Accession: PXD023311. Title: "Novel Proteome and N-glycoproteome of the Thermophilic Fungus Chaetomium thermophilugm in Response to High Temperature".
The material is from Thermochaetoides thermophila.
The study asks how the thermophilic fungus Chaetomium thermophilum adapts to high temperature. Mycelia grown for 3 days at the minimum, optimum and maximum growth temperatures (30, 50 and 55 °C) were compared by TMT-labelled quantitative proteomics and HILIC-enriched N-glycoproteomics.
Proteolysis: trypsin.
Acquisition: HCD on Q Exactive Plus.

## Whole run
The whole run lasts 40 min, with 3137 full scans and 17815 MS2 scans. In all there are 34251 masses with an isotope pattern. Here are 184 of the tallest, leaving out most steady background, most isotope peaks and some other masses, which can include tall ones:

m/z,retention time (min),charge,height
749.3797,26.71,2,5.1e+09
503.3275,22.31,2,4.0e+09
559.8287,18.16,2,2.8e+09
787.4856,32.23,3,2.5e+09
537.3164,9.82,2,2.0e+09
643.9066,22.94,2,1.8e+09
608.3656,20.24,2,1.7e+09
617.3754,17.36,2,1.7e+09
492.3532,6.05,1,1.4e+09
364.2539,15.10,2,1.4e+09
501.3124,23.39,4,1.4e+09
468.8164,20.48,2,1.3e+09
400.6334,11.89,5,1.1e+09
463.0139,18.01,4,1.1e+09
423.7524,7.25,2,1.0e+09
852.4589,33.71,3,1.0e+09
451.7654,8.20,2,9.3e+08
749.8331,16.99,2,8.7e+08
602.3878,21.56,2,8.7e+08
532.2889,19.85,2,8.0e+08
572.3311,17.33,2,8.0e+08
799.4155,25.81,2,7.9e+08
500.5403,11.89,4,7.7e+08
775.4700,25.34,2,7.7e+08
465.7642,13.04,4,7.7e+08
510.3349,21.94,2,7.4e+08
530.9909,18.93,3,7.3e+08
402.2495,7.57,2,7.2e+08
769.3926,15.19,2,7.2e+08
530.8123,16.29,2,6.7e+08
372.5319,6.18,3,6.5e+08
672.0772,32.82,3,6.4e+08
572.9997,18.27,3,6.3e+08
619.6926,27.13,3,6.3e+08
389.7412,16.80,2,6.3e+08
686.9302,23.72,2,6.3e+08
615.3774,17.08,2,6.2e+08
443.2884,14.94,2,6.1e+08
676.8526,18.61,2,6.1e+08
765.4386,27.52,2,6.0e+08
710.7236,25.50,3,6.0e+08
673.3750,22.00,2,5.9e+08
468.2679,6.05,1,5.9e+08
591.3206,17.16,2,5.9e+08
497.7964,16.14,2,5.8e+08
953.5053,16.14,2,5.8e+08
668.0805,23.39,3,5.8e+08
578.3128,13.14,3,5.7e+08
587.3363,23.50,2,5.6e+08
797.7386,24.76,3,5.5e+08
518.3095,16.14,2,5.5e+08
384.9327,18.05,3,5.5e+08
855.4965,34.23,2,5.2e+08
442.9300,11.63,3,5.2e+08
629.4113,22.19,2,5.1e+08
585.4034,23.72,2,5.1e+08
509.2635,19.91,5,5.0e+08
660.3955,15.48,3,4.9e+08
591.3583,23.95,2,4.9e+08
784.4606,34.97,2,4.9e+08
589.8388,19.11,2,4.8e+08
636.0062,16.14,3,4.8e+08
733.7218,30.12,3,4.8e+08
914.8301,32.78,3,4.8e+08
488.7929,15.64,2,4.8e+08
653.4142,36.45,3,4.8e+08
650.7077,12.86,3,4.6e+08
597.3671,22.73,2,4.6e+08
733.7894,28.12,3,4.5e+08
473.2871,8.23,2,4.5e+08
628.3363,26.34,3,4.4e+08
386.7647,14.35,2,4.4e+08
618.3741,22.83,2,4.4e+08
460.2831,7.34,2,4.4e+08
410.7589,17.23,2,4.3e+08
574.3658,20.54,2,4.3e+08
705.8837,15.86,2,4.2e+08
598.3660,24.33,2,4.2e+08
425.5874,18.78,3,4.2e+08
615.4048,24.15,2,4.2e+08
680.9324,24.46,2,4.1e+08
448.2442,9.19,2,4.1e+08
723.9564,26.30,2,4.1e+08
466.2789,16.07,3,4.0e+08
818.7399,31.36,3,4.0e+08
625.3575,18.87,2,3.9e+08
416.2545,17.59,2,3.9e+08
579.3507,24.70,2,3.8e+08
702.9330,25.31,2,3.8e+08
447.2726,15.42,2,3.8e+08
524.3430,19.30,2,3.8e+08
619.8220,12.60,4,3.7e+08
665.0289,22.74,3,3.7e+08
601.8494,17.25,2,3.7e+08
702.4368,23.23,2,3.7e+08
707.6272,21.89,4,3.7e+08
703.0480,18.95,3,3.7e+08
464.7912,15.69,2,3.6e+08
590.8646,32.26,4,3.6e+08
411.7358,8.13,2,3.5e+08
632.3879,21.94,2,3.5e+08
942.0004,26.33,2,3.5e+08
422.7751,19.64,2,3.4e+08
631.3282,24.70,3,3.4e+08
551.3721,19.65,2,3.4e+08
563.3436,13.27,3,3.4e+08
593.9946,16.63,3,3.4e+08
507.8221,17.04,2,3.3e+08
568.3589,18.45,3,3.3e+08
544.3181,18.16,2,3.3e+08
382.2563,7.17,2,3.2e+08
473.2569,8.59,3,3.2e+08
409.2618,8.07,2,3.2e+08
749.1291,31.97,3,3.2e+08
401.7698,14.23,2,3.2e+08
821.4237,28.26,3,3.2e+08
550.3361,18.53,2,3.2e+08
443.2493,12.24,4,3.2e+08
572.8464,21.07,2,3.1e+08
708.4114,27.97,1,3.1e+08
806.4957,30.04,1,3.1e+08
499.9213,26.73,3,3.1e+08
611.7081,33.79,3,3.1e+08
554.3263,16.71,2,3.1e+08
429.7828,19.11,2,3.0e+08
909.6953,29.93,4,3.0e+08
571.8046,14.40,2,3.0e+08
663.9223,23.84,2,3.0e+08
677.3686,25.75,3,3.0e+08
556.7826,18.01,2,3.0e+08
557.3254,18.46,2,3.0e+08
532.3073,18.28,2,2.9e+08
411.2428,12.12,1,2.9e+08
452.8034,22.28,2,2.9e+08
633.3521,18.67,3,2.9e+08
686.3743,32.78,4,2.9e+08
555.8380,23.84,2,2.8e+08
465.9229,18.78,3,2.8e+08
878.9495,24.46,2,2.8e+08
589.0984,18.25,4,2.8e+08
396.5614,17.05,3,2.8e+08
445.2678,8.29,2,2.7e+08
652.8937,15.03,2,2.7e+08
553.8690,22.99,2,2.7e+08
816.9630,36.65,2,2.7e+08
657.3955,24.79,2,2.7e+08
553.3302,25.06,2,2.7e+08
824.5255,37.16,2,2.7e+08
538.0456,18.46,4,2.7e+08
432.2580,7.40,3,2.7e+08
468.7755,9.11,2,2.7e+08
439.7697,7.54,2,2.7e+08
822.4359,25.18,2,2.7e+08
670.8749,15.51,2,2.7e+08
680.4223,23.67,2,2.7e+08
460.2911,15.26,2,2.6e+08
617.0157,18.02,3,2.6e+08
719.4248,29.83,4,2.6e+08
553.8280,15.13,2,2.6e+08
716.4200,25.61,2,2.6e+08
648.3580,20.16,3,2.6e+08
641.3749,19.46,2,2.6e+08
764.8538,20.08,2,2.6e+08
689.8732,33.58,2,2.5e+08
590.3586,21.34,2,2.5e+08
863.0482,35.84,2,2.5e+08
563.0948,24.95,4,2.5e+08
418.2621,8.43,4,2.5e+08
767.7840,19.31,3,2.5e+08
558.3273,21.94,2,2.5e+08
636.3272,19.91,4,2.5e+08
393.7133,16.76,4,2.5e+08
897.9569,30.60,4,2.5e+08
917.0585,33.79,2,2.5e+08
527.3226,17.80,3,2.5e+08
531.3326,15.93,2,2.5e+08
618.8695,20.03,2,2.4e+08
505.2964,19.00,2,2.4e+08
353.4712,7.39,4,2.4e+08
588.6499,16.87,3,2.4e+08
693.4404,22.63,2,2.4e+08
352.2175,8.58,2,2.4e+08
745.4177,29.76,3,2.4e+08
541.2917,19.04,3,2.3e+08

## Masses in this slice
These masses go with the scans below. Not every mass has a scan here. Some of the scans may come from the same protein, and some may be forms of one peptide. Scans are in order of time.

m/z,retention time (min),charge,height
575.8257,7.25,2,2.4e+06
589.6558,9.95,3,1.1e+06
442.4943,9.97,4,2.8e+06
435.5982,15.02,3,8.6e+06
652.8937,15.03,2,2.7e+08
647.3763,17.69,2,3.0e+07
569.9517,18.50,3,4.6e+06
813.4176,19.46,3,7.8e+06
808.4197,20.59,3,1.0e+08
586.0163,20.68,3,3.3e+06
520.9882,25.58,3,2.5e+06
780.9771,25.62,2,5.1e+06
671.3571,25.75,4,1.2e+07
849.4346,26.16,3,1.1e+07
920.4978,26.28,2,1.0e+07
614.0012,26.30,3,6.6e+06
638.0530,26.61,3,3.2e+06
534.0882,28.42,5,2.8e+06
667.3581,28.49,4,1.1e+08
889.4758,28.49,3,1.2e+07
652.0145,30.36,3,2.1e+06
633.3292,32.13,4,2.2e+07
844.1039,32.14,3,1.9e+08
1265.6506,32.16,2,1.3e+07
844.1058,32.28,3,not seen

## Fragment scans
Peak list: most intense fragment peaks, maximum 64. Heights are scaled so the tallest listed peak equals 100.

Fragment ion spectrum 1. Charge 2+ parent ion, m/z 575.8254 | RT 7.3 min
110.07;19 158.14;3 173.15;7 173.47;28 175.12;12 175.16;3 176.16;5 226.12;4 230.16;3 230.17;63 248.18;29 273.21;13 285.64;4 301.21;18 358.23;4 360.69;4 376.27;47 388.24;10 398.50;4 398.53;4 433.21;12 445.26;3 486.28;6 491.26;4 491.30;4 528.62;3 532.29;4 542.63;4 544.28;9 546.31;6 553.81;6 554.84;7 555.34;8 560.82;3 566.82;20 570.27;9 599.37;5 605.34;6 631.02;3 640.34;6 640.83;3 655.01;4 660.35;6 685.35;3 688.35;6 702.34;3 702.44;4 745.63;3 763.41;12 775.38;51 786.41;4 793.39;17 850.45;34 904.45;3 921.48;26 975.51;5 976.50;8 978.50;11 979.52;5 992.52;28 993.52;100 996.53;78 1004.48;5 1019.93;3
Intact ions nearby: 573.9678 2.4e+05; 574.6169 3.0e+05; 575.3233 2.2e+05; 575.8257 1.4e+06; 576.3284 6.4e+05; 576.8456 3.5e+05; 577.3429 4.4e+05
Possible identities:
  (+229.16)-ASGTNDK(+229.16): secure
Peak annotations: whole tag 230.17, b6 775.38, y1 376.27, y6 850.45, precursor-H2O++ 566.82, b1 301.21, a1 273.21, y5 763.41, b2 388.24, b4 546.31, y3 605.34, b5 660.35, y2 491.30, b3 445.26

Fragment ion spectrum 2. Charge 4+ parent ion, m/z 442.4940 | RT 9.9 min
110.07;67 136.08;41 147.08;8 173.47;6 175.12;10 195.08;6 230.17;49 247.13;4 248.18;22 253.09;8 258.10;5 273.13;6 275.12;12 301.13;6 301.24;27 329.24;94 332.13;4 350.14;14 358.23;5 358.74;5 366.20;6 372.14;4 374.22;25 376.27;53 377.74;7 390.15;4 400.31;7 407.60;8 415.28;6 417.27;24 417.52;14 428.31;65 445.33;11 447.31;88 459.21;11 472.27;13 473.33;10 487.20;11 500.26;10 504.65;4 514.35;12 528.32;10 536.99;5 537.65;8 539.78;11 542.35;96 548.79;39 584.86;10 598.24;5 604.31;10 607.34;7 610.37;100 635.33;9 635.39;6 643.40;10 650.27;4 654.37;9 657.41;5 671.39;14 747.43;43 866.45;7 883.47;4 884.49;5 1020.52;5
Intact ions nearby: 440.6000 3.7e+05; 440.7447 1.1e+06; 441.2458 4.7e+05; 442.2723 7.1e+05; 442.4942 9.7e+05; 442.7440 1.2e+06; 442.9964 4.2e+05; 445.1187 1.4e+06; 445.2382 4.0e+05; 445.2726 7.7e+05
Possible identities:
  (+229.16)-VVNEPN(+0.98)HHYAK(+229.16): secure
Peak annotations: y3 610.37, b3 542.35, b1 329.24, y2 447.31, imm(H) 110.07, b2 428.31, y1 376.27, whole tag 230.17, y4 747.43, imm(Y) 136.08, y7++ 548.79, a1 301.24, y4++ 374.22, b4 671.39, int. PN(+0.98)H 350.14, int. HH 275.12, a3 514.35, int. PN(+0.98)HH 487.20, a4 643.40, y6++ 500.26, y8-H2O++ 604.31, b4-NH3 654.37, int. N(+0.98)H 253.09, a2 400.31, b6-NH3 866.45, y7+++ 366.20, int. HY-CO 273.13, int. HY 301.13, b7 1020.52, y5 884.49, int. N(+0.98)HH 390.15, b6 883.47, int. HH-CO 247.13

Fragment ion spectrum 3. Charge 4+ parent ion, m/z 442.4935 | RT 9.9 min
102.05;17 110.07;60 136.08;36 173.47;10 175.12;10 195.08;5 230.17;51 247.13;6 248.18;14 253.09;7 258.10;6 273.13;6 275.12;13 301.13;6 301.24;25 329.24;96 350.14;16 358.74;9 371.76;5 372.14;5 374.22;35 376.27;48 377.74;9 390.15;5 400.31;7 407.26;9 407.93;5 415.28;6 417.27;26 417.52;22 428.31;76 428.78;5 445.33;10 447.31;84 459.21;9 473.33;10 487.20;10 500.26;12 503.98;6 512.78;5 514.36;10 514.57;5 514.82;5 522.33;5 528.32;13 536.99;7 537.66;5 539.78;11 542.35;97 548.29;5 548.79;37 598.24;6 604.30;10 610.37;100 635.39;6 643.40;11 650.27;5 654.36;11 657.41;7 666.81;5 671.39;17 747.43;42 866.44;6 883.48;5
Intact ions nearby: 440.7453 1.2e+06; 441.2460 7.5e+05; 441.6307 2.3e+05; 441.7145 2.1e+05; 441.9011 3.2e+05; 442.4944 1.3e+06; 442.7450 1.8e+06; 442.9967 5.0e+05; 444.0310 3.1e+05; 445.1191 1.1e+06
The same precursor as scan 2 and at about the same time. Recurring here: that scan's b6, y1, y2, y3, y4, y4++, y6++ and y7++.
Possible identities:
  (+229.16)-VVNEPN(+0.98)HHYAK(+229.16): secure
Peak annotations: y3 610.37, b3 542.35, b1 329.24, y2 447.31, b2 428.31, imm(H) 110.07, whole tag 230.17, y1 376.27, y4 747.43, y7++ 548.79, imm(Y) 136.08, y4++ 374.22, a1 301.24, b4 671.39, imm(E) 102.05, int. PN(+0.98)H 350.14, int. HH 275.12, y6++ 500.26, a4 643.40, b4-NH3 654.36, a3 514.36, int. PN(+0.98)HH 487.20, y8-H2O++ 604.30, int. N(+0.98)H 253.09, a2 400.31, int. HY 301.13, b6-NH3 866.44, int. HY-CO 273.13, int. HH-CO 247.13, b6 883.48, int. PN(+0.98)HHY 650.27, int. N(+0.98)HH 390.15

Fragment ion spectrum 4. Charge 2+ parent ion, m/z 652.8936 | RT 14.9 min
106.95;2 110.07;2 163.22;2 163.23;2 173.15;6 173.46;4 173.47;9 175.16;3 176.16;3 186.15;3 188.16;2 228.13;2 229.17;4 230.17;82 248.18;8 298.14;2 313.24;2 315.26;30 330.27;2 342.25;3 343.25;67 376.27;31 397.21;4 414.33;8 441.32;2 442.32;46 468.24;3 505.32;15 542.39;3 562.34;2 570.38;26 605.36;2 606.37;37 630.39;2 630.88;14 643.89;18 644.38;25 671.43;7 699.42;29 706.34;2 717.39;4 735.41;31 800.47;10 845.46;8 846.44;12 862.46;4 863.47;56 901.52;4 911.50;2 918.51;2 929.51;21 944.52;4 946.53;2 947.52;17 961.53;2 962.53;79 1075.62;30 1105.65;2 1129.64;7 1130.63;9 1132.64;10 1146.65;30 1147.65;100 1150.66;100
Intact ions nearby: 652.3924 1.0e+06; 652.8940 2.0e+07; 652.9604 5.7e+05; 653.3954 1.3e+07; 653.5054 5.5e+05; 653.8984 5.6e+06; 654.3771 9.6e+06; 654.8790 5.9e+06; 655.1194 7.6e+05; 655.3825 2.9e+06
Possible identities:
  (+229.16)-LVQETEK(+229.16): secure
Peak annotations: whole tag 230.17, y6 962.53, b1 343.25, y5 863.47, b2 442.32, y3 606.37, y4 735.41, y1 376.27, a1 315.26, b4 699.42, b3 570.38, precursor-NH3++ 644.38, b6 929.51, precursor-H2O++ 643.89, y2 505.32, y5-NH3 846.44, b5 800.47, a2 414.33, y5-H2O 845.46, a4 671.43, y4-H2O 717.39, y6-H2O 944.52, a3 542.39, b6-H2O 911.50, int. VQ 228.13

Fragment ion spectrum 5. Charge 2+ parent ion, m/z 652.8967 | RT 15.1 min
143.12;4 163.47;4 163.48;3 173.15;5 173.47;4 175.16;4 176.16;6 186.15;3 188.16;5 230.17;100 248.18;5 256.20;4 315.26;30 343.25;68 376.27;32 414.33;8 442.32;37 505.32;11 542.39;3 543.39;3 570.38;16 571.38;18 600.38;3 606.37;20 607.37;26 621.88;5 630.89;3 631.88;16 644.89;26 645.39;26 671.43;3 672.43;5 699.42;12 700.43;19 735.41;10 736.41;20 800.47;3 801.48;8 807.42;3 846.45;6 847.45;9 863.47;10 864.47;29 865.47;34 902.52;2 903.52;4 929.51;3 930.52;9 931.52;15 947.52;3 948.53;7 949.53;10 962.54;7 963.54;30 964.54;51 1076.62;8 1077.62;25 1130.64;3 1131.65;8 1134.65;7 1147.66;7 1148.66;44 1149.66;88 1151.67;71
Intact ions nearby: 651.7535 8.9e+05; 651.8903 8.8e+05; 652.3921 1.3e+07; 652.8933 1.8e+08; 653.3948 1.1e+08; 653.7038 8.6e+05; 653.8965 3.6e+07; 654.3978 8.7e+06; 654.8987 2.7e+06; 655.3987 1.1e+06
Same precursor as scan 4 and at about the same time. Recurring here: that scan's b5, b6, y1, y2, y3, y4, y5 and y6.
Possible identities:
  (+229.16)-LVQETEK(+229.16): probable
Peak annotations: whole tag 230.17, b1 343.25, b2 442.32, y1 376.27, a1 315.26, y3 606.37, b3 570.38, b4 699.42, y2 505.32, y5 863.47, y4 735.41, a2 414.33, y6 962.54, b5 800.47, b6 929.51, a4 671.43, a3 542.39

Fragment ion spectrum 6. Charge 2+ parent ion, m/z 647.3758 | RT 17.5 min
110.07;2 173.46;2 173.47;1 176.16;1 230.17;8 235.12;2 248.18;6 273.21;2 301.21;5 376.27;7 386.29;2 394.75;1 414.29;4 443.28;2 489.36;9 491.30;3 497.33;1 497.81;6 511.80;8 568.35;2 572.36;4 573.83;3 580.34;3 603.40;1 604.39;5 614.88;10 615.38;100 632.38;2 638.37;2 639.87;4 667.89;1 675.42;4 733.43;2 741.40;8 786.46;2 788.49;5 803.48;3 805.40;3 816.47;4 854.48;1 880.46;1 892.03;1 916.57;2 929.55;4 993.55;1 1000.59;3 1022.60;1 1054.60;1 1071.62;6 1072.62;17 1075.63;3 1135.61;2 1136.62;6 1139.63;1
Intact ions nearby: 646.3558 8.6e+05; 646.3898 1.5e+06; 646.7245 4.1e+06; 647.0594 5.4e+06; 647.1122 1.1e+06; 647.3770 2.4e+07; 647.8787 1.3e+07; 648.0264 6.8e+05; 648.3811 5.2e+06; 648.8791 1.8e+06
Possible identities:
  (+229.16)-ALM(+15.99)EDLK(+229.16): probable
Peak annotations: precursor-CH4SO++ 615.38, y2 489.36, whole tag 230.17, b5-CH4SO 741.40, y1 376.27, b1 301.21, y3 604.39, y5-CH4SO 816.47, y6-CH4SO 929.55, b2 414.29, b5 805.40, precursor-H2O++ 638.37, a2 386.29, y4 733.43, a1 273.21, y6 993.55, b3-CH4SO 497.33, y5 880.46, b6-CH4SO 854.48

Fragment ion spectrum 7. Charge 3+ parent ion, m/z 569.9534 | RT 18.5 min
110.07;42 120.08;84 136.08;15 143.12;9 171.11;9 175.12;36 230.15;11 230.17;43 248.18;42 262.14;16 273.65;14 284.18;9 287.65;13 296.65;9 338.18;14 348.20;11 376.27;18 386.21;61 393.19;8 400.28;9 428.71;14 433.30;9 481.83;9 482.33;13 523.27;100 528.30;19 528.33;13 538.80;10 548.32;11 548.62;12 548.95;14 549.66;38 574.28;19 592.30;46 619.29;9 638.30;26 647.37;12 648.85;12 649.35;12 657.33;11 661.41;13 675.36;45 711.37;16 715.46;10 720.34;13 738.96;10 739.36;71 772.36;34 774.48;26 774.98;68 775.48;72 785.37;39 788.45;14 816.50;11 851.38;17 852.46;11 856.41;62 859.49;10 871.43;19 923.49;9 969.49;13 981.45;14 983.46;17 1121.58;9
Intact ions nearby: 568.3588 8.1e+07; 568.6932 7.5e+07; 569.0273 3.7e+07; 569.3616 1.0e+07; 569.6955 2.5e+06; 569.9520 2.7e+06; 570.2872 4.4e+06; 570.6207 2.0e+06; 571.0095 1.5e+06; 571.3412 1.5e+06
Possible identities:
  (+229.16)-GM(+15.99)GTFIAFDHPNR: secure
Peak annotations: y4 523.27, imm(F) 120.08, b5 739.36, y7 856.41, y3 386.21, b4 592.30, b5-CH4SO 675.36, whole tag 230.17, imm(H) 110.07, y6 785.37, y1 175.12, y5 638.30, b4-H2O 574.28, b4-CH4SO 528.30, a5 711.37, y4++ 262.14, y7++ 428.71, b6-CH4SO 788.45, precursor-CH4SO+++ M+1 548.95, y8 969.49, precursor-CH4SO+++ 548.62, b7-CH4SO 859.49, b7 923.49, b9-CH4SO 1121.58, y6++ 393.19

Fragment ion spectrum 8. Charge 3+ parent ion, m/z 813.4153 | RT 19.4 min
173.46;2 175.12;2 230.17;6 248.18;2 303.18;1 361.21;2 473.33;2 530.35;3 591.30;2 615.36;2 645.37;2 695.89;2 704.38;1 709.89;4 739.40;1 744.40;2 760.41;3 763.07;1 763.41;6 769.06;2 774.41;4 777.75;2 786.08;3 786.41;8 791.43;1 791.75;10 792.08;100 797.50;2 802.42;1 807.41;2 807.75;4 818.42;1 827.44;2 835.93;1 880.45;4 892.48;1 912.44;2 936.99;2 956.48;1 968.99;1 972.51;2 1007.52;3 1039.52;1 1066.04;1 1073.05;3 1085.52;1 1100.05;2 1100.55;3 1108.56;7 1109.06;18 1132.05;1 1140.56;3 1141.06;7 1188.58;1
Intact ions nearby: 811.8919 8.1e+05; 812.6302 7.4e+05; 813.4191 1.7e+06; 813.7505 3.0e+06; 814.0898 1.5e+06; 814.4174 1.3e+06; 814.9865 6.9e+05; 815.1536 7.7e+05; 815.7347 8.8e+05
Possible identities:
  (+229.16)-MTEINNK(+229.16)EEM(+15.99)ELAQAGR: probable
Peak annotations: precursor-CH4SO+++ 792.08, whole tag 230.17, precursor-NH3+++ 807.75, b9++ 774.41, b8++ 709.89, y16-CH4SO++ 1007.52, b11++ 912.44, b7++ 645.37, b3 591.30, y1 175.12, b1 361.21, precursor-H2O+++ 807.41, y8-CH4SO 827.44, y7 744.40, y6 615.36, y10-CH4SO 1085.52, b5 818.42, b12++ 968.99, y9-CH4SO 956.48, y16++ 1039.52, b4 704.38, y3 303.18

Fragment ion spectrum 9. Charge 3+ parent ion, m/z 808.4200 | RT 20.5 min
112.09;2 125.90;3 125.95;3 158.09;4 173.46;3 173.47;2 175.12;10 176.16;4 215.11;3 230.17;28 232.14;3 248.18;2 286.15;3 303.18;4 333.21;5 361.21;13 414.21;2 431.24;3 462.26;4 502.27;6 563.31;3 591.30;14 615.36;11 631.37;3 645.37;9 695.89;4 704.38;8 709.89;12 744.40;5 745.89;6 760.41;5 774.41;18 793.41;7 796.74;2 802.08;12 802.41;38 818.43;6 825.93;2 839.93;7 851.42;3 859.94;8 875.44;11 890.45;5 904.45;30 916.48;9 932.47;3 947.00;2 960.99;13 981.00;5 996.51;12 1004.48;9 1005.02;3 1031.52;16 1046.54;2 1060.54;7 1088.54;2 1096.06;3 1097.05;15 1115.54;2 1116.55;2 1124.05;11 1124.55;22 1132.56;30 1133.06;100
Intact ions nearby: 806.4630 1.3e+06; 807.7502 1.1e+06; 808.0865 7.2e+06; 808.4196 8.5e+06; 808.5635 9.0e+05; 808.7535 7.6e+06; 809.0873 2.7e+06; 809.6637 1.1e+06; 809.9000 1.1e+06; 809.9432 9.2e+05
Possible identities:
  (+229.16)-MTEINNK(+229.16)EEMELAQAGR at M+1: secure
Peak annotations: precursor-NH3+++ 802.41, b11++ 904.45, whole tag 230.17, b9++ 774.41, y16++ 1031.52, b3 591.30, b12++ 960.99, b1 361.21, b13++ 996.51, precursor-H2O+++ 802.08, b8++ 709.89, y8 875.44, y6 615.36, y1 175.12, y9 1004.48, b7++ 645.37, y14++ 916.48, y13++ 859.94, b4 704.38, b14++ 1060.54, b10++ 839.93, y5 502.27, b5 818.43, y11++ 745.89, a1 333.21, y7 744.40, y15++ 981.00, y1-NH3 158.09, b2 462.26, y3 303.18, y4 431.24, y2 232.14, b6 932.47, y3-NH3 286.15, y13-NH3++ 851.42, y2-NH3 215.11, a3 563.31, b15++ 1096.06, y4-NH3 414.21, imm(R-NH3) 112.09

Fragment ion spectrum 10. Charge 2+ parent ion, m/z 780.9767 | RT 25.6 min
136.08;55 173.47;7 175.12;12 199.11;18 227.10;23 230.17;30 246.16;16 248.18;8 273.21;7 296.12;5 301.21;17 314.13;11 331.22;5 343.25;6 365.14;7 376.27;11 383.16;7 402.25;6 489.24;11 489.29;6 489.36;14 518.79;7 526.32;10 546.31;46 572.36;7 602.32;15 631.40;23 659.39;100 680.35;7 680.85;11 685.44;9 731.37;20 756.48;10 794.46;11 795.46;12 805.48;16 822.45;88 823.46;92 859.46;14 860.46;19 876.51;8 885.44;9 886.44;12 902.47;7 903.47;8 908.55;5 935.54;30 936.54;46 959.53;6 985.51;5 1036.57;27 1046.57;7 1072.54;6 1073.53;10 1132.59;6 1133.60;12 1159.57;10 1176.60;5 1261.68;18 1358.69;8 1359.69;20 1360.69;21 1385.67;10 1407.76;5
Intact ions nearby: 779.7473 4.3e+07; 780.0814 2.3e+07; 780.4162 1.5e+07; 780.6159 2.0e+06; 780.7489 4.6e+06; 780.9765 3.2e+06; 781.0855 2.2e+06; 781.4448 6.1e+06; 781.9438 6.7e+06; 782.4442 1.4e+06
Possible identities:
  (+229.16)-ITQLAPNFAK(+229.16): probable
Peak annotations: whole tag 230.17, y5 805.48, y1 376.27, b5 756.48, b4 685.44, y6 876.51, b3 572.36, b1 343.25
Likely also present: (+229.16)-APQPGMFDLK(+229.16), charge 2, m/z 781.44; its peaks: y2 489.36, b3 526.32, y7 1036.57, b8 1073.53, y9 1261.68

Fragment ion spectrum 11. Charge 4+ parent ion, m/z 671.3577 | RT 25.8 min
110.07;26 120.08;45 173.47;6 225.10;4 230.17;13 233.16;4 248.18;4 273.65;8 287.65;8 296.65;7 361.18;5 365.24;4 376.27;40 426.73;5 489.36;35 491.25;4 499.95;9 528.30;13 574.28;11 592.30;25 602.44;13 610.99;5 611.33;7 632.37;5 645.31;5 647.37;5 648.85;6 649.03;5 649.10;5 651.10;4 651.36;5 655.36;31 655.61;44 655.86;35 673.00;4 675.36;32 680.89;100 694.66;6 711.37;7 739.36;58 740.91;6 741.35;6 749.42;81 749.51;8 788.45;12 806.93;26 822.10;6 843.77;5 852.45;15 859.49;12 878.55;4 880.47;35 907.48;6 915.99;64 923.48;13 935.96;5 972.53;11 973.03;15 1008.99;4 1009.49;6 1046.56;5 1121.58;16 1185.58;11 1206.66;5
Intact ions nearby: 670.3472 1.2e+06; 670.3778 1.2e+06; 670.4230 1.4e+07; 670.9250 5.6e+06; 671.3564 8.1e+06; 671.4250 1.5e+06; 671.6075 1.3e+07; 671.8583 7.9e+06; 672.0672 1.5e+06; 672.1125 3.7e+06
Compared with scan 7, this peptide measures about 974.56 Da heavier. The peaks in common include scan 7's b4, b5 and b7. Shifted by that mass, divided by the ion's charge: that scan's y4++ to 749.42 (y10++ here), y6++ to 880.47 (y12++ here), y7++ to 915.99 (y13++ here).
Possible identities:
  (+229.16)-GM(+15.99)GTFIAFDHPNRDEFLIK(+229.16): secure
Peak annotations: y9++ 680.89, y10++ 749.42, y13++ 915.99, b5 739.36, imm(F) 120.08, precursor-CH4SO++++ M+1 655.61, y1 376.27, precursor-CH4SO++++ M+2 655.86, y2 489.36, y12++ 880.47, b5-CH4SO 675.36, precursor-CH4SO++++ 655.36, imm(H) 110.07, y11++ 806.93, b4 592.30, b9-CH4SO 1121.58, y14++ M+1 973.03, b6 852.45, y3 602.44, b4-CH4SO 528.30, b7 923.48, whole tag 230.17, b6-CH4SO 788.45, b7-CH4SO 859.49, y14++ 972.53, b9 1185.58, b4-H2O 574.28, y10+++ 499.95, y4 749.51, a5 711.37, y13+++ M+1 611.33, y13-NH3++ 907.48, y10-NH3++ 740.91, y13+++ 610.99, b15+++ 645.31, y8++ 632.37, y5 878.55, b3 491.25

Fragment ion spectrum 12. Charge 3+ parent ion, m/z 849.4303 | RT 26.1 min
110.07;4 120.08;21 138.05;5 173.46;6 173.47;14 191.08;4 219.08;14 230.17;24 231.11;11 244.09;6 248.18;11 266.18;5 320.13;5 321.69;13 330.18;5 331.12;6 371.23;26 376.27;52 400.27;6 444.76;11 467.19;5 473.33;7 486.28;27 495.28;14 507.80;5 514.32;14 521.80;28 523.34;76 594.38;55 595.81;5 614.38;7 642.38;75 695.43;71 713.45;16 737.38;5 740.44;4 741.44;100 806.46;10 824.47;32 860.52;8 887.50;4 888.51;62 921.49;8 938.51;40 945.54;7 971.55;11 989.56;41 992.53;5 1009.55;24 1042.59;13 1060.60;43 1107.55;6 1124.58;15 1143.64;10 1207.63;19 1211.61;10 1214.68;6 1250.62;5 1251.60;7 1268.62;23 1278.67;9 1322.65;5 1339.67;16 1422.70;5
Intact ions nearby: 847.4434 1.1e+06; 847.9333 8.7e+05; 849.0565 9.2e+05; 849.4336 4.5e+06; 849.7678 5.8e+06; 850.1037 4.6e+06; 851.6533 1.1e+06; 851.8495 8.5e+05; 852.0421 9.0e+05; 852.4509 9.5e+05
Possible identities:
  (+229.16)-GLNQVFTAM(+15.99)AGSDANETAFK(+229.16): probable
Peak annotations: b5 741.44, y2 523.34, b4 642.38, y4 695.43, b6 888.51, y3 594.38, y1 376.27, b8 1060.60, b7 989.56, y6 938.51, y5 824.47, y7 1009.55, whole tag 230.17, y10 1268.62, imm(F) 120.08, b9 1207.63, a5 713.45, y11 1339.67, y8 1124.58, b3 514.32, int. AM(+15.99) 219.08, b8-H2O 1042.59, b7-H2O 971.55, y5-H2O 806.46, y9 1211.61, b9-CH4SO 1143.64, b10 1278.67, y6-NH3 921.49, a6 860.52, y10-NH3 1251.60, a4 614.38, b2 400.27, int. NE 244.09, int. AGSD 331.12, y8-NH3 1107.55, b10-CH4SO 1214.68, y12-CH4SO 1422.70, y7-NH3 992.53, y11-NH3 1322.65, int. TAM(+15.99) 320.13, int. FTAM(+15.99) 467.19, y10-H2O 1250.62, int. AM(+15.99)-CO 191.08

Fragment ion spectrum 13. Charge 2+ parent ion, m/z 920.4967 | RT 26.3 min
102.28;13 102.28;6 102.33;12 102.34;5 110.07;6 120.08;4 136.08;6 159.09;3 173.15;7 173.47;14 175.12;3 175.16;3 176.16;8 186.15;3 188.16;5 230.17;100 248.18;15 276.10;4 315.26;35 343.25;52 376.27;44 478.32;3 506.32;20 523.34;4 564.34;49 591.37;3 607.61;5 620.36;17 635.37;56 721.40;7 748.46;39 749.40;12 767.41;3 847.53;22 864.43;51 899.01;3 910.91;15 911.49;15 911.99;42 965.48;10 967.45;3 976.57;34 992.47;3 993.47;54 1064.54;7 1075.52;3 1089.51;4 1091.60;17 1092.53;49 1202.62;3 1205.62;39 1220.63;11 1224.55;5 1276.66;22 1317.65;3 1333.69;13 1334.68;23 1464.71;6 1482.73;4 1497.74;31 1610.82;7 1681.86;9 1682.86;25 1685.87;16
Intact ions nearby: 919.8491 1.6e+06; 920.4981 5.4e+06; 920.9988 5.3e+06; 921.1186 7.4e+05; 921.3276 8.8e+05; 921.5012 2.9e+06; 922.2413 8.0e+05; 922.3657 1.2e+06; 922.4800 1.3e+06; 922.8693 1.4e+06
Possible identities:
  (+229.16)-IYNEDEVIAGMK(+229.16): secure
Peak annotations: whole tag 230.17, y4 635.37, b6 993.47, b1 343.25, b5 864.43, y3 564.34, b7 1092.53, y1 376.27, precursor-NH3++ 911.99, b8 1205.62, y5 748.46, a1 315.26, y7 976.57, y11 1497.74, y10 1334.68, y6 847.53, b9 1276.66, b2 506.32, b3 620.36, y8 1091.60, precursor-H2O++ 911.49, b10 1333.69, b4 749.40, y9 1220.63, a6 965.48, a7 1064.54, a4 721.40, imm(Y) 136.08, b11 1464.71, y9-H2O 1202.62, a2 478.32, y10-NH3 1317.65, b7-NH3 1075.52

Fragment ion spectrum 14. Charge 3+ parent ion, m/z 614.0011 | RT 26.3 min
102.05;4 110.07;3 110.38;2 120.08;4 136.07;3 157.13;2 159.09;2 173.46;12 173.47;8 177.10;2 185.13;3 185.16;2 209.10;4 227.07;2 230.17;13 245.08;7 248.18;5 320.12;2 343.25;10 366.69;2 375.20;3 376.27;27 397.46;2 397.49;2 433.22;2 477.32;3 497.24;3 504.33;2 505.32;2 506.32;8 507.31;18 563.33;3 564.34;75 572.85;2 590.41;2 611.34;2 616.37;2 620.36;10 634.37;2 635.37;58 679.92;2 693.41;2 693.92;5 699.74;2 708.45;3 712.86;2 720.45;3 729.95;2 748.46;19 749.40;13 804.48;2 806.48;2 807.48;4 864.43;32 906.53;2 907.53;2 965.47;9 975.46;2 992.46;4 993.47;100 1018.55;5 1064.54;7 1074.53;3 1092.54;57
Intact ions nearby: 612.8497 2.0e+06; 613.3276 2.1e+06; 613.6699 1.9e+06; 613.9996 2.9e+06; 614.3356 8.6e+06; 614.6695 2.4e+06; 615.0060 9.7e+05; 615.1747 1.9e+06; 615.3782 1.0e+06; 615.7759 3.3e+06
Same neutral mass as scan 13, in a different charge state and at about the same time. Shared peaks include scan 13's b4, b5, b6, b7, y1, y3, y4 and y5.
Possible identities:
  (+229.16)-IYNEDEVIAGMK(+229.16): secure
Peak annotations: b6 993.47, y3 564.34, y4 635.37, b7 1092.54, b5 864.43, y1 376.27, y5 748.46, y2 507.31, whole tag 230.17, b4 749.40, b3 620.36, b1 343.25, a6 965.47, b2 506.32, int. ED 245.08, a7 1064.54, imm(E) 102.05, imm(Y) 136.07, b7-H2O 1074.53, int. IA 185.13, int. ED-H2O 227.07, int. IA-CO 157.13, b6-H2O 975.46

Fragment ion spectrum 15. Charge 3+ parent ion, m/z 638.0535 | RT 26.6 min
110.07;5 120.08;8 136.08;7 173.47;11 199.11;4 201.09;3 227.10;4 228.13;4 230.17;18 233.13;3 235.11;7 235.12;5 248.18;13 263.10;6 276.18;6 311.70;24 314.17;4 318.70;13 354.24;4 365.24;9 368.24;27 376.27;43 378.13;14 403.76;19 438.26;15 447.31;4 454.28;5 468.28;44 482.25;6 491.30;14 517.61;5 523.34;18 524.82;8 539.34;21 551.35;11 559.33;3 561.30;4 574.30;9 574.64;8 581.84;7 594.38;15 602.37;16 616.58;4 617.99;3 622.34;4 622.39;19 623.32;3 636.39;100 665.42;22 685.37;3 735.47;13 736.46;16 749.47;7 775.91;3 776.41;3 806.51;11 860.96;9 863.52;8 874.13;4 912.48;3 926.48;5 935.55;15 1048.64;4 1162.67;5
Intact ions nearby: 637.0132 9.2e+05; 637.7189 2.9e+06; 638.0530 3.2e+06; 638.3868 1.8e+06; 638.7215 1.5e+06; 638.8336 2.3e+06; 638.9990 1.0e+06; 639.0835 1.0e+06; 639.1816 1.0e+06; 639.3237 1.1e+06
Possible identities:
  (+229.16)-AHIALAELNLPYK(+229.16) at M+1: secure
Peak annotations: y3 636.39, b7++ 468.28, y1 376.27, b5++ 368.24, b4++ 311.70, y2 539.34, b6++ 403.76, b4 622.39, whole tag 230.17, b2 438.26, b7 935.55, b5 735.47, y3++ 318.70, b3 551.35, b6 806.51, y5 863.52, b8++ 524.82, imm(Y) 136.08, b9++ 581.84, y4 749.47, b3++ 276.18, b9 1162.67, imm(H) 110.07, int. LN 228.13, int. LAE 314.17, b8 1048.64, int. AE 201.09

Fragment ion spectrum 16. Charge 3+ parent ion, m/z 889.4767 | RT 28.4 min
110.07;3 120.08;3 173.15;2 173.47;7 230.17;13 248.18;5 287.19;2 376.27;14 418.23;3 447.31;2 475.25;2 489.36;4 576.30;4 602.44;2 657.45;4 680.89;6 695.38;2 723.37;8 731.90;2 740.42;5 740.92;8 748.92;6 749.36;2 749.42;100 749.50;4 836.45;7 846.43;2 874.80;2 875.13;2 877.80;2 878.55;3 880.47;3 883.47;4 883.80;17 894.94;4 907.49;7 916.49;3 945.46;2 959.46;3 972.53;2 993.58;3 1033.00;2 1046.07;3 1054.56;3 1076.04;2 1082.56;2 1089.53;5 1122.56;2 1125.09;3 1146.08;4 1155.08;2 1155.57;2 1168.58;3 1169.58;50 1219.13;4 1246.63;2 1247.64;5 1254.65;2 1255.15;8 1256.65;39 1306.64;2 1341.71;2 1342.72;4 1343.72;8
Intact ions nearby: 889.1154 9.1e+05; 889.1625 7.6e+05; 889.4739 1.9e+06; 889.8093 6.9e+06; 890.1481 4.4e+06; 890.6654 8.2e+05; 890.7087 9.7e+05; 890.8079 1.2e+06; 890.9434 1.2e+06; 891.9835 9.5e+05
Against scan 11, the neutral mass is about 15.99 Da lighter. Shared peaks include scan 11's y2, y3, y4, y5, y9++, y10++, y12++ and y14++. Shifted by that mass: scan 11's b3 to 475.25, b4 to 576.30, b5 to 723.37, b6 to 836.45, b7 to 907.49.
Possible identities:
  (+229.16)-GMGTFIAFDHPNRDEFLIK(+229.16): secure
Peak annotations: y10++ 749.42, b9 1169.58, precursor-NH3+++ 883.80, y1 376.27, whole tag 230.17, y10-H2O++ M+1 740.92, b5 723.37, b6 836.45, b7 907.49, y9++ 680.89, b17++ 1089.53, y10-H2O++ 740.42, y4 749.50, b4 576.30, b18++ 1146.08, y2 489.36, b14++ 894.94, precursor-H2O+++ 883.47, imm(H) 110.07, y5 878.55, b8 1054.56, b2 418.23, y17++ 1125.09, y6 993.58, imm(F) 120.08, b15++ 959.46, y12++ 880.47, y15++ 1046.07, b10 1306.64, b1 287.19, b16++ 1033.00, b3 475.25, y14++ 972.53, a5 695.38, y3 602.44

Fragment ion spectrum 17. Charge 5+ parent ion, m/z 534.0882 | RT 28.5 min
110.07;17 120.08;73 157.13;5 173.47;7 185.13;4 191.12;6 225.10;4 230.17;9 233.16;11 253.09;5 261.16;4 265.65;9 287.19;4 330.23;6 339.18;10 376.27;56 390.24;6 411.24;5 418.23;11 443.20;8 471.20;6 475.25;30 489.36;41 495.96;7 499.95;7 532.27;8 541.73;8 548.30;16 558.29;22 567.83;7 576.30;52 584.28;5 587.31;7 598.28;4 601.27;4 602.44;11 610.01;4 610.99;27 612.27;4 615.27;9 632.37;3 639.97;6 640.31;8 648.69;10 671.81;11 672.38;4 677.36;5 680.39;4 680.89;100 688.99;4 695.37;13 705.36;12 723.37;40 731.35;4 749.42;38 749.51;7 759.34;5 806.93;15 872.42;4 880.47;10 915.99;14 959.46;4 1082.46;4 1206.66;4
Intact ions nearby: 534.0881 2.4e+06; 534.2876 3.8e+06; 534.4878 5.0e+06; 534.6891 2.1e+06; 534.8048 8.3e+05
The same neutral mass as scan 16, in a different charge state and at about the same time. Recurring here: that scan's b15++, y1, y2, y3, y4, y9++, y10++ and y12++.
Possible identities:
  (+229.16)-GMGTFIAFDHPNRDEFLIK(+229.16): secure
Peak annotations: y9++ 680.89, imm(F) 120.08, y1 376.27, b4 576.30, y2 489.36, b5 723.37, y10++ 749.42, b3 475.25, y13+++ 610.99, b4-H2O 558.29, imm(H) 110.07, a4 548.30, y11++ 806.93, y13++ 915.99, a5 695.37, b5-H2O 705.36, y3 602.44, b2 418.23, int. FI-CO 233.16, y12++ 880.47, y14+++ 648.69, whole tag 230.17, b15+++ M+1 640.31, y10+++ 499.95, y12+++ 587.31, y4 749.51, a2 390.24, b15+++ 639.97, int. AFDH 471.20, int. DH 253.09, int. PNRDEF 759.34, int. IA-CO 157.13, int. DH-CO 225.10, b1 287.19, int. IA 185.13, int. PNRDE 612.27, b15++ 959.46, y9-NH3++ 672.38, b16+++ 688.99, int. FI 261.16, y8++ 632.37

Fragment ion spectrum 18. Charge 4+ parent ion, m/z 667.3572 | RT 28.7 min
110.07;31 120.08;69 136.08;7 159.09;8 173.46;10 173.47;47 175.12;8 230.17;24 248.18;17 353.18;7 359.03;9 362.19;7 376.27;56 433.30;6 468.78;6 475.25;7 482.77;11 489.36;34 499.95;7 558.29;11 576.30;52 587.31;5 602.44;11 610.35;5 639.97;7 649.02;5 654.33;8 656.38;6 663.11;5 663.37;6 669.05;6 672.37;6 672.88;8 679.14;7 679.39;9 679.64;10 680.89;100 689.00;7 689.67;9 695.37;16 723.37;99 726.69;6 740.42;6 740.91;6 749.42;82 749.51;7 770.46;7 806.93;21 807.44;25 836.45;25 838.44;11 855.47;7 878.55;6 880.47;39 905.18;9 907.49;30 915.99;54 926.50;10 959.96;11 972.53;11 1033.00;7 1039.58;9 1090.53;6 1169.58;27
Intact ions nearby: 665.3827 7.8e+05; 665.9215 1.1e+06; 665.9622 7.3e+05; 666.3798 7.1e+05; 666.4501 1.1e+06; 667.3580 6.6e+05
The same neutral mass as scan 17, at another charge and at about the same time. The peaks in common include scan 17's y4, y9++, y10++, y10+++, y11++, y12++, y12+++ and y13++.
Possible identities:
  (+229.16)-GMGTFIAFDHPNRDEFLIK(+229.16): secure
Peak annotations: y9++ 680.89, b5 723.37, y10++ 749.42, imm(F) 120.08, y1 376.27, y13++ 915.99, b4 576.30, y12++ 880.47, y2 489.36, imm(H) 110.07, b7 907.49, b9 1169.58, y11++ M+1 807.44, b6 836.45, whole tag 230.17, y11++ 806.93, a5 695.37, y14++ 972.53, y3 602.44, b4-H2O 558.29, y4 749.51, y10+++ 499.95, b3 475.25, b16+++ 689.00, b15+++ 639.97, b16++ 1033.00, y10-NH3++ 740.91, b17+++ 726.69, y5 878.55, y10-H2O++ 740.42, y12+++ 587.31

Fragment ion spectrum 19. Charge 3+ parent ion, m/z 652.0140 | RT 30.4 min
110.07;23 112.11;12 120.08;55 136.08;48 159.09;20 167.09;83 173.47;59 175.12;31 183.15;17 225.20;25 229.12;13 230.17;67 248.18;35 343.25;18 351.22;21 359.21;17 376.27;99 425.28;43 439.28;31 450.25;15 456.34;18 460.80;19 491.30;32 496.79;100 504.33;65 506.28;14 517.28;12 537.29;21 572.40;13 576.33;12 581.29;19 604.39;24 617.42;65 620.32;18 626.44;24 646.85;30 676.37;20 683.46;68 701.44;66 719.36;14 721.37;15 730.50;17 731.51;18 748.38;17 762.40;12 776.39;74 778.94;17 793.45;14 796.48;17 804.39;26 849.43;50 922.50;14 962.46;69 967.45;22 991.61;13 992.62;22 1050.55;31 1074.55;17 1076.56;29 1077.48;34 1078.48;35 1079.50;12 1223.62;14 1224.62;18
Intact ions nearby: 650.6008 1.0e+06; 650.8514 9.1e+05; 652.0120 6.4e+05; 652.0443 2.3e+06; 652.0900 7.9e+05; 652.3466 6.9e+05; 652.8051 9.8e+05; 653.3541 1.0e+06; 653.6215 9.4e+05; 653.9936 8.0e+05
Possible identities:
  (+229.16)-IILGGH(+57.02)DWGGMVAWR: favoured
Peak annotations: b7++ 496.79, y7 776.39, y8 962.46, b5 683.46, whole tag 230.17, y9 1077.48, b6++ 439.28, y1 175.12, b10++ 646.85, b4 626.44, imm(H) 110.07, imm(W) 159.09, b2 456.34, b1 343.25, y6 719.36

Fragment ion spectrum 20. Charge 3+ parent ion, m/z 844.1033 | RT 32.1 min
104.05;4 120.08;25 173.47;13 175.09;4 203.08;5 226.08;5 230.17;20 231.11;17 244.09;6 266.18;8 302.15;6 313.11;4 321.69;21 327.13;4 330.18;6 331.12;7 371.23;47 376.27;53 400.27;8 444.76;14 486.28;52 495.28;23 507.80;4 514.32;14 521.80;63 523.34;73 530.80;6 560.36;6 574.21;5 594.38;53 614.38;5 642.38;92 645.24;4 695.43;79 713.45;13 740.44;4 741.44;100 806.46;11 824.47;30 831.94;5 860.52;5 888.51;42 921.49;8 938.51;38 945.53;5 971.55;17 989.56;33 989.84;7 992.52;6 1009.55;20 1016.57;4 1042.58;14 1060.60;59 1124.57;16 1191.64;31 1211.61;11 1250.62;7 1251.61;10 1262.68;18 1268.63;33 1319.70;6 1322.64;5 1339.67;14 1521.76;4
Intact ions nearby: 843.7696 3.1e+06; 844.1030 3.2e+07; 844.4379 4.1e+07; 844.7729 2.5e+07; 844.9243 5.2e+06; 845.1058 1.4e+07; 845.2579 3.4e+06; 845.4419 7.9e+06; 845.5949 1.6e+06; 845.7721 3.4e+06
Compared with scan 12, this peptide measures about 15.98 Da lighter. The peaks in common include that scan's y4, y5, y6, y7, y8, y9, y10 and y11. Moved by the same mass: scan 12's b9 to 1191.64, b10 to 1262.68.
Possible identities:
  (+229.16)-GLNQVFTAMAGSDANETAFK(+229.16): secure
Peak annotations: b5 741.44, b4 642.38, y4 695.43, y2 523.34, b8 1060.60, y1 376.27, y3 594.38, b6 888.51, y6 938.51, y10 1268.63, b7 989.56, b9 1191.64, y5 824.47, imm(F) 120.08, whole tag 230.17, y7 1009.55, b10 1262.68, b7-H2O 971.55, y8 1124.57, y11 1339.67, b8-H2O 1042.58, b3 514.32, a5 713.45, y5-H2O 806.46, y9 1211.61, y10-NH3 1251.61, y6-NH3 921.49, b2 400.27, y10-H2O 1250.62, int. AGSD 331.12, b11 1319.70, int. NE 244.09, y7-NH3 992.52, a4 614.38, y11-NH3 1322.64, int. AM 203.08, a6 860.52, int. NE-H2O 226.08, imm(M) 104.05, int. AM-CO 175.09, b13 1521.76

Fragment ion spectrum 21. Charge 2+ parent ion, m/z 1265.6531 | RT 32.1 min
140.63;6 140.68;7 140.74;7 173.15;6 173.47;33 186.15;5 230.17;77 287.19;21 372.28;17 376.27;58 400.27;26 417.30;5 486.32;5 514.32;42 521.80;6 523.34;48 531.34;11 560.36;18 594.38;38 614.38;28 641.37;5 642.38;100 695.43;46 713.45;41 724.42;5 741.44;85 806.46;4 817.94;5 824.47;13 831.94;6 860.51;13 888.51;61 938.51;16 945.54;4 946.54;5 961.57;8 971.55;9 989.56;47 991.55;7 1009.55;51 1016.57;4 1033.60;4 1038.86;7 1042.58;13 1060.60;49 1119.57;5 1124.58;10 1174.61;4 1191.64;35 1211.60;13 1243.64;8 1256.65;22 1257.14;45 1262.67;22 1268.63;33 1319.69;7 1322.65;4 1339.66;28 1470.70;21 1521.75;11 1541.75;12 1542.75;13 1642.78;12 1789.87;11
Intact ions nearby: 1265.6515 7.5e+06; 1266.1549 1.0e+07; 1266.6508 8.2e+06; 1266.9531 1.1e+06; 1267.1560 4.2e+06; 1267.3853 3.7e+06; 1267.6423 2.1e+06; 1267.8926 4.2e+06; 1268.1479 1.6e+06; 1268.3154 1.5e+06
The same neutral mass as scan 20, in a different charge state and at about the same time. Recurring here: that scan's y4, y5, y6, y7, y8, y9, y10 and y11.
Possible identities:
  (+229.16)-GLNQVFTAMAGSDANETAFK(+229.16): secure
Peak annotations: b4 642.38, b5 741.44, whole tag 230.17, b6 888.51, y1 376.27, y7 1009.55, b8 1060.60, y2 523.34, b7 989.56, y4 695.43, precursor-NH3++ 1257.14, b3 514.32, a5 713.45, y3 594.38, b9 1191.64, y10 1268.63, a4 614.38, y11 1339.66, b2 400.27, precursor-H2O++ 1256.65, b10 1262.67, b1 287.19, y12 1470.70, a2 372.28, y6 938.51, y5 824.47, b8-H2O 1042.58, y13 M+1 1542.75, y9 1211.60, a6 860.51, y14 1642.78, y13 1541.75, b13 1521.75, y15 1789.87, y8 1124.58, b7-H2O 971.55, a7 961.57, b11 1319.69, a3 486.32, b5-NH3 724.42, y11-NH3 1322.65, b9-NH3 1174.61, y5-H2O 806.46

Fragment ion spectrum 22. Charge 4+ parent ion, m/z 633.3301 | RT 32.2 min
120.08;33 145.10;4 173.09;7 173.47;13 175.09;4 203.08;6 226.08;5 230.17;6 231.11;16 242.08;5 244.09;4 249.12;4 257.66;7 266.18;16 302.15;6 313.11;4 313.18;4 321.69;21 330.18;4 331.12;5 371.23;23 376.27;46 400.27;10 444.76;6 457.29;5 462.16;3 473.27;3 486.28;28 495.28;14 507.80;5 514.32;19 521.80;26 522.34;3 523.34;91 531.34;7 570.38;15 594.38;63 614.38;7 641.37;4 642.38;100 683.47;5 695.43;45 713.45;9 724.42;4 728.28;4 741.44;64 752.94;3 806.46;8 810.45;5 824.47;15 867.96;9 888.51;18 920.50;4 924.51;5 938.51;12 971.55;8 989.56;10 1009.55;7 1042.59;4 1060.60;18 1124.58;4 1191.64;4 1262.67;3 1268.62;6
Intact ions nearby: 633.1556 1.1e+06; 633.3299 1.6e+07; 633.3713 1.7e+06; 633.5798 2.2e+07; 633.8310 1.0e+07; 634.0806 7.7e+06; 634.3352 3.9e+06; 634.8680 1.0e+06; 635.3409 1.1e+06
The same neutral mass as scan 21, at another charge and at about the same time. Shared peaks include that scan's y2, y3, y4, y5, y6, y7, y8 and y10.
Possible identities:
  (+229.16)-GLNQVFTAMAGSDANETAFK(+229.16): secure
Peak annotations: b4 642.38, y2 523.34, b5 741.44, y3 594.38, y1 376.27, y4 695.43, imm(F) 120.08, b3 514.32, b6 888.51, b8 1060.60, int. FT-H2O 231.11, y5 824.47, y6 938.51, b7 989.56, b2 400.27, a5 713.45, y5-H2O 806.46, b7-H2O 971.55, a4 614.38, int. TA 173.09, y7 1009.55, whole tag 230.17, y10 1268.62, int. AM 203.08, int. NE-H2O 226.08, int. AGSD 331.12, b5-NH3 724.42, int. FT 249.12, int. AM-CO 175.09, int. NE 244.09, int. TA-CO 145.10, b9 1191.64, y6-H2O 920.50, b8-H2O 1042.59, y8 1124.58, b10 1262.67

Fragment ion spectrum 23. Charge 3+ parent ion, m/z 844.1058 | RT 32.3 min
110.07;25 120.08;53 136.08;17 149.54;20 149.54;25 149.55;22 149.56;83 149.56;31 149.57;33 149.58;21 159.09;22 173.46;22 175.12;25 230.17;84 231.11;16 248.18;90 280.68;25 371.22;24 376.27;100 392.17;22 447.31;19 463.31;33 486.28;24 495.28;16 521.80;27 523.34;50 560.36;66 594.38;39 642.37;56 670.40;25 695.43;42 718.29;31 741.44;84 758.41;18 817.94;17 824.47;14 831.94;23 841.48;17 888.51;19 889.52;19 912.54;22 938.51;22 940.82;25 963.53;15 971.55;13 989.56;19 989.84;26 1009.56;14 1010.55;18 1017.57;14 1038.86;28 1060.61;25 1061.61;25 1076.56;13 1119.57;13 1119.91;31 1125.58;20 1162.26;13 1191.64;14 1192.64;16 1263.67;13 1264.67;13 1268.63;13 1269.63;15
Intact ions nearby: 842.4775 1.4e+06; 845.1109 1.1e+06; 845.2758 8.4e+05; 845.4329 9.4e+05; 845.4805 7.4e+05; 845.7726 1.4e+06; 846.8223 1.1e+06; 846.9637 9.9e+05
The same neutral mass as scan 21, in a different charge state and at about the same time. Recurring here: that scan's y1, y2, y3, y4, y5, y6, y7 and y10.
Possible identities:
  (+229.16)-GLNQVFTAMAGSDANETAFK(+229.16): secure
Peak annotations: y1 376.27, whole tag 230.17, b5 741.44, b4 642.37, imm(F) 120.08, y2 523.34, y4 695.43, y3 594.38, b8 M+1 1061.61, b8 1060.61, y6 938.51, b7 989.56, b6 M+1 889.52, b6 888.51, b9 M+1 1192.64, y10 M+1 1269.63, b9 1191.64, y5 824.47, y7 1009.56, b7-H2O 971.55, y10 1268.63

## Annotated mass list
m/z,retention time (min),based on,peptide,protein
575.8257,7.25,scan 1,(+229.16)-ASGTNDK(+229.16),L-glutamate gamma-semialdehyde dehydrogenase (G0SEX2)
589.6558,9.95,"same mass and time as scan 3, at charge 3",(+229.16)-VVNEPN(+0.98)HHYAK(+229.16),L-glutamate gamma-semialdehyde dehydrogenase (G0SEX2)
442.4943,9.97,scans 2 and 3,(+229.16)-VVNEPN(+0.98)HHYAK(+229.16),L-glutamate gamma-semialdehyde dehydrogenase (G0SEX2)
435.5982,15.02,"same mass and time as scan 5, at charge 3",(+229.16)-LVQETEK(+229.16),L-glutamate gamma-semialdehyde dehydrogenase (G0SEX2)
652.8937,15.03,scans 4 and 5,(+229.16)-LVQETEK(+229.16),L-glutamate gamma-semialdehyde dehydrogenase (G0SEX2)
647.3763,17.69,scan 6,(+229.16)-ALM(+15.99)EDLK(+229.16),AB hydrolase-1 domain-containing protein (G0S5L4)
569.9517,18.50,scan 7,(+229.16)-GM(+15.99)GTFIAFDHPNR,4-aminobutyrate aminotransferase (G0S677)
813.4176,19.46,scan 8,(+229.16)-MTEINNK(+229.16)EEM(+15.99)ELAQAGR,AB hydrolase-1 domain-containing protein (G0S5L4)
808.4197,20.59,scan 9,(+229.16)-MTEINNK(+229.16)EEMELAQAGR at M+1,AB hydrolase-1 domain-containing protein (G0S5L4)
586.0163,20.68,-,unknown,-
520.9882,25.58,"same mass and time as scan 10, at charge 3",(+229.16)-ITQLAPNFAK(+229.16),Glutathione S-transferase-like protein (G0S0T9)
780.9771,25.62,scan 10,(+229.16)-ITQLAPNFAK(+229.16),Glutathione S-transferase-like protein (G0S0T9)
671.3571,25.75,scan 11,(+229.16)-GM(+15.99)GTFIAFDHPNRDEFLIK(+229.16),4-aminobutyrate aminotransferase (G0S677)
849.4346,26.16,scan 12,(+229.16)-GLNQVFTAM(+15.99)AGSDANETAFK(+229.16),4-aminobutyrate aminotransferase (G0S677)
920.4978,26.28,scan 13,(+229.16)-IYNEDEVIAGMK(+229.16),Glutathione S-transferase-like protein (G0S0T9)
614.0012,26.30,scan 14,(+229.16)-IYNEDEVIAGMK(+229.16),Glutathione S-transferase-like protein (G0S0T9)
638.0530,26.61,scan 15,(+229.16)-AHIALAELNLPYK(+229.16) at M+1,Glutathione S-transferase-like protein (G0S0T9)
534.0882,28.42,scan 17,(+229.16)-GMGTFIAFDHPNRDEFLIK(+229.16),4-aminobutyrate aminotransferase (G0S677)
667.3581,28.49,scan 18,(+229.16)-GMGTFIAFDHPNRDEFLIK(+229.16),4-aminobutyrate aminotransferase (G0S677)
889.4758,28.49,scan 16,(+229.16)-GMGTFIAFDHPNRDEFLIK(+229.16),4-aminobutyrate aminotransferase (G0S677)
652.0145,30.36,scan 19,(+229.16)-IILGGH(+57.02)DWGGMVAWR (uncertain),"AB hydrolase-1 domain-containing protein (G0S5L4), if the peptide is right"
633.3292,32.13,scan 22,(+229.16)-GLNQVFTAMAGSDANETAFK(+229.16),4-aminobutyrate aminotransferase (G0S677)
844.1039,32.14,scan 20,(+229.16)-GLNQVFTAMAGSDANETAFK(+229.16),4-aminobutyrate aminotransferase (G0S677)
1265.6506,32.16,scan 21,(+229.16)-GLNQVFTAMAGSDANETAFK(+229.16),4-aminobutyrate aminotransferase (G0S677)
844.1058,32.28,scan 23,(+229.16)-GLNQVFTAMAGSDANETAFK(+229.16),4-aminobutyrate aminotransferase (G0S677)

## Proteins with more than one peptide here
- Scans 1, 2, 3, 4 and 5: 3 peptides of L-glutamate gamma-semialdehyde dehydrogenase (CTHT_0060010, G0SEX2, Chaetomium thermophilum). These scans cover residues 13-23, 354-360 and 516-522 of its 1051 residues.
- Scans 6, 8 and 9: 2 peptides of AB hydrolase-1 domain-containing protein (CTHT_0024670, G0S5L4, Chaetomium thermophilum). These scans cover residues 272-278 and 338-354 of its 428 residues. Scan 19 may belong here too.
- Scans 7, 11, 12, 16, 17, 18, 20, 21, 22 and 23: 3 peptides of 4-aminobutyrate aminotransferase (CTHT_0025770, G0S677, Chaetomium thermophilum). These scans cover residues 162-181 and 445-463 of its 506 residues.
- Scans 10, 13, 14 and 15: 3 peptides of Glutathione S-transferase-like protein (CTHT_0011210, G0S0T9, Chaetomium thermophilum). These scans cover residues 22-34, 191-200 and 214-225 of its 234 residues.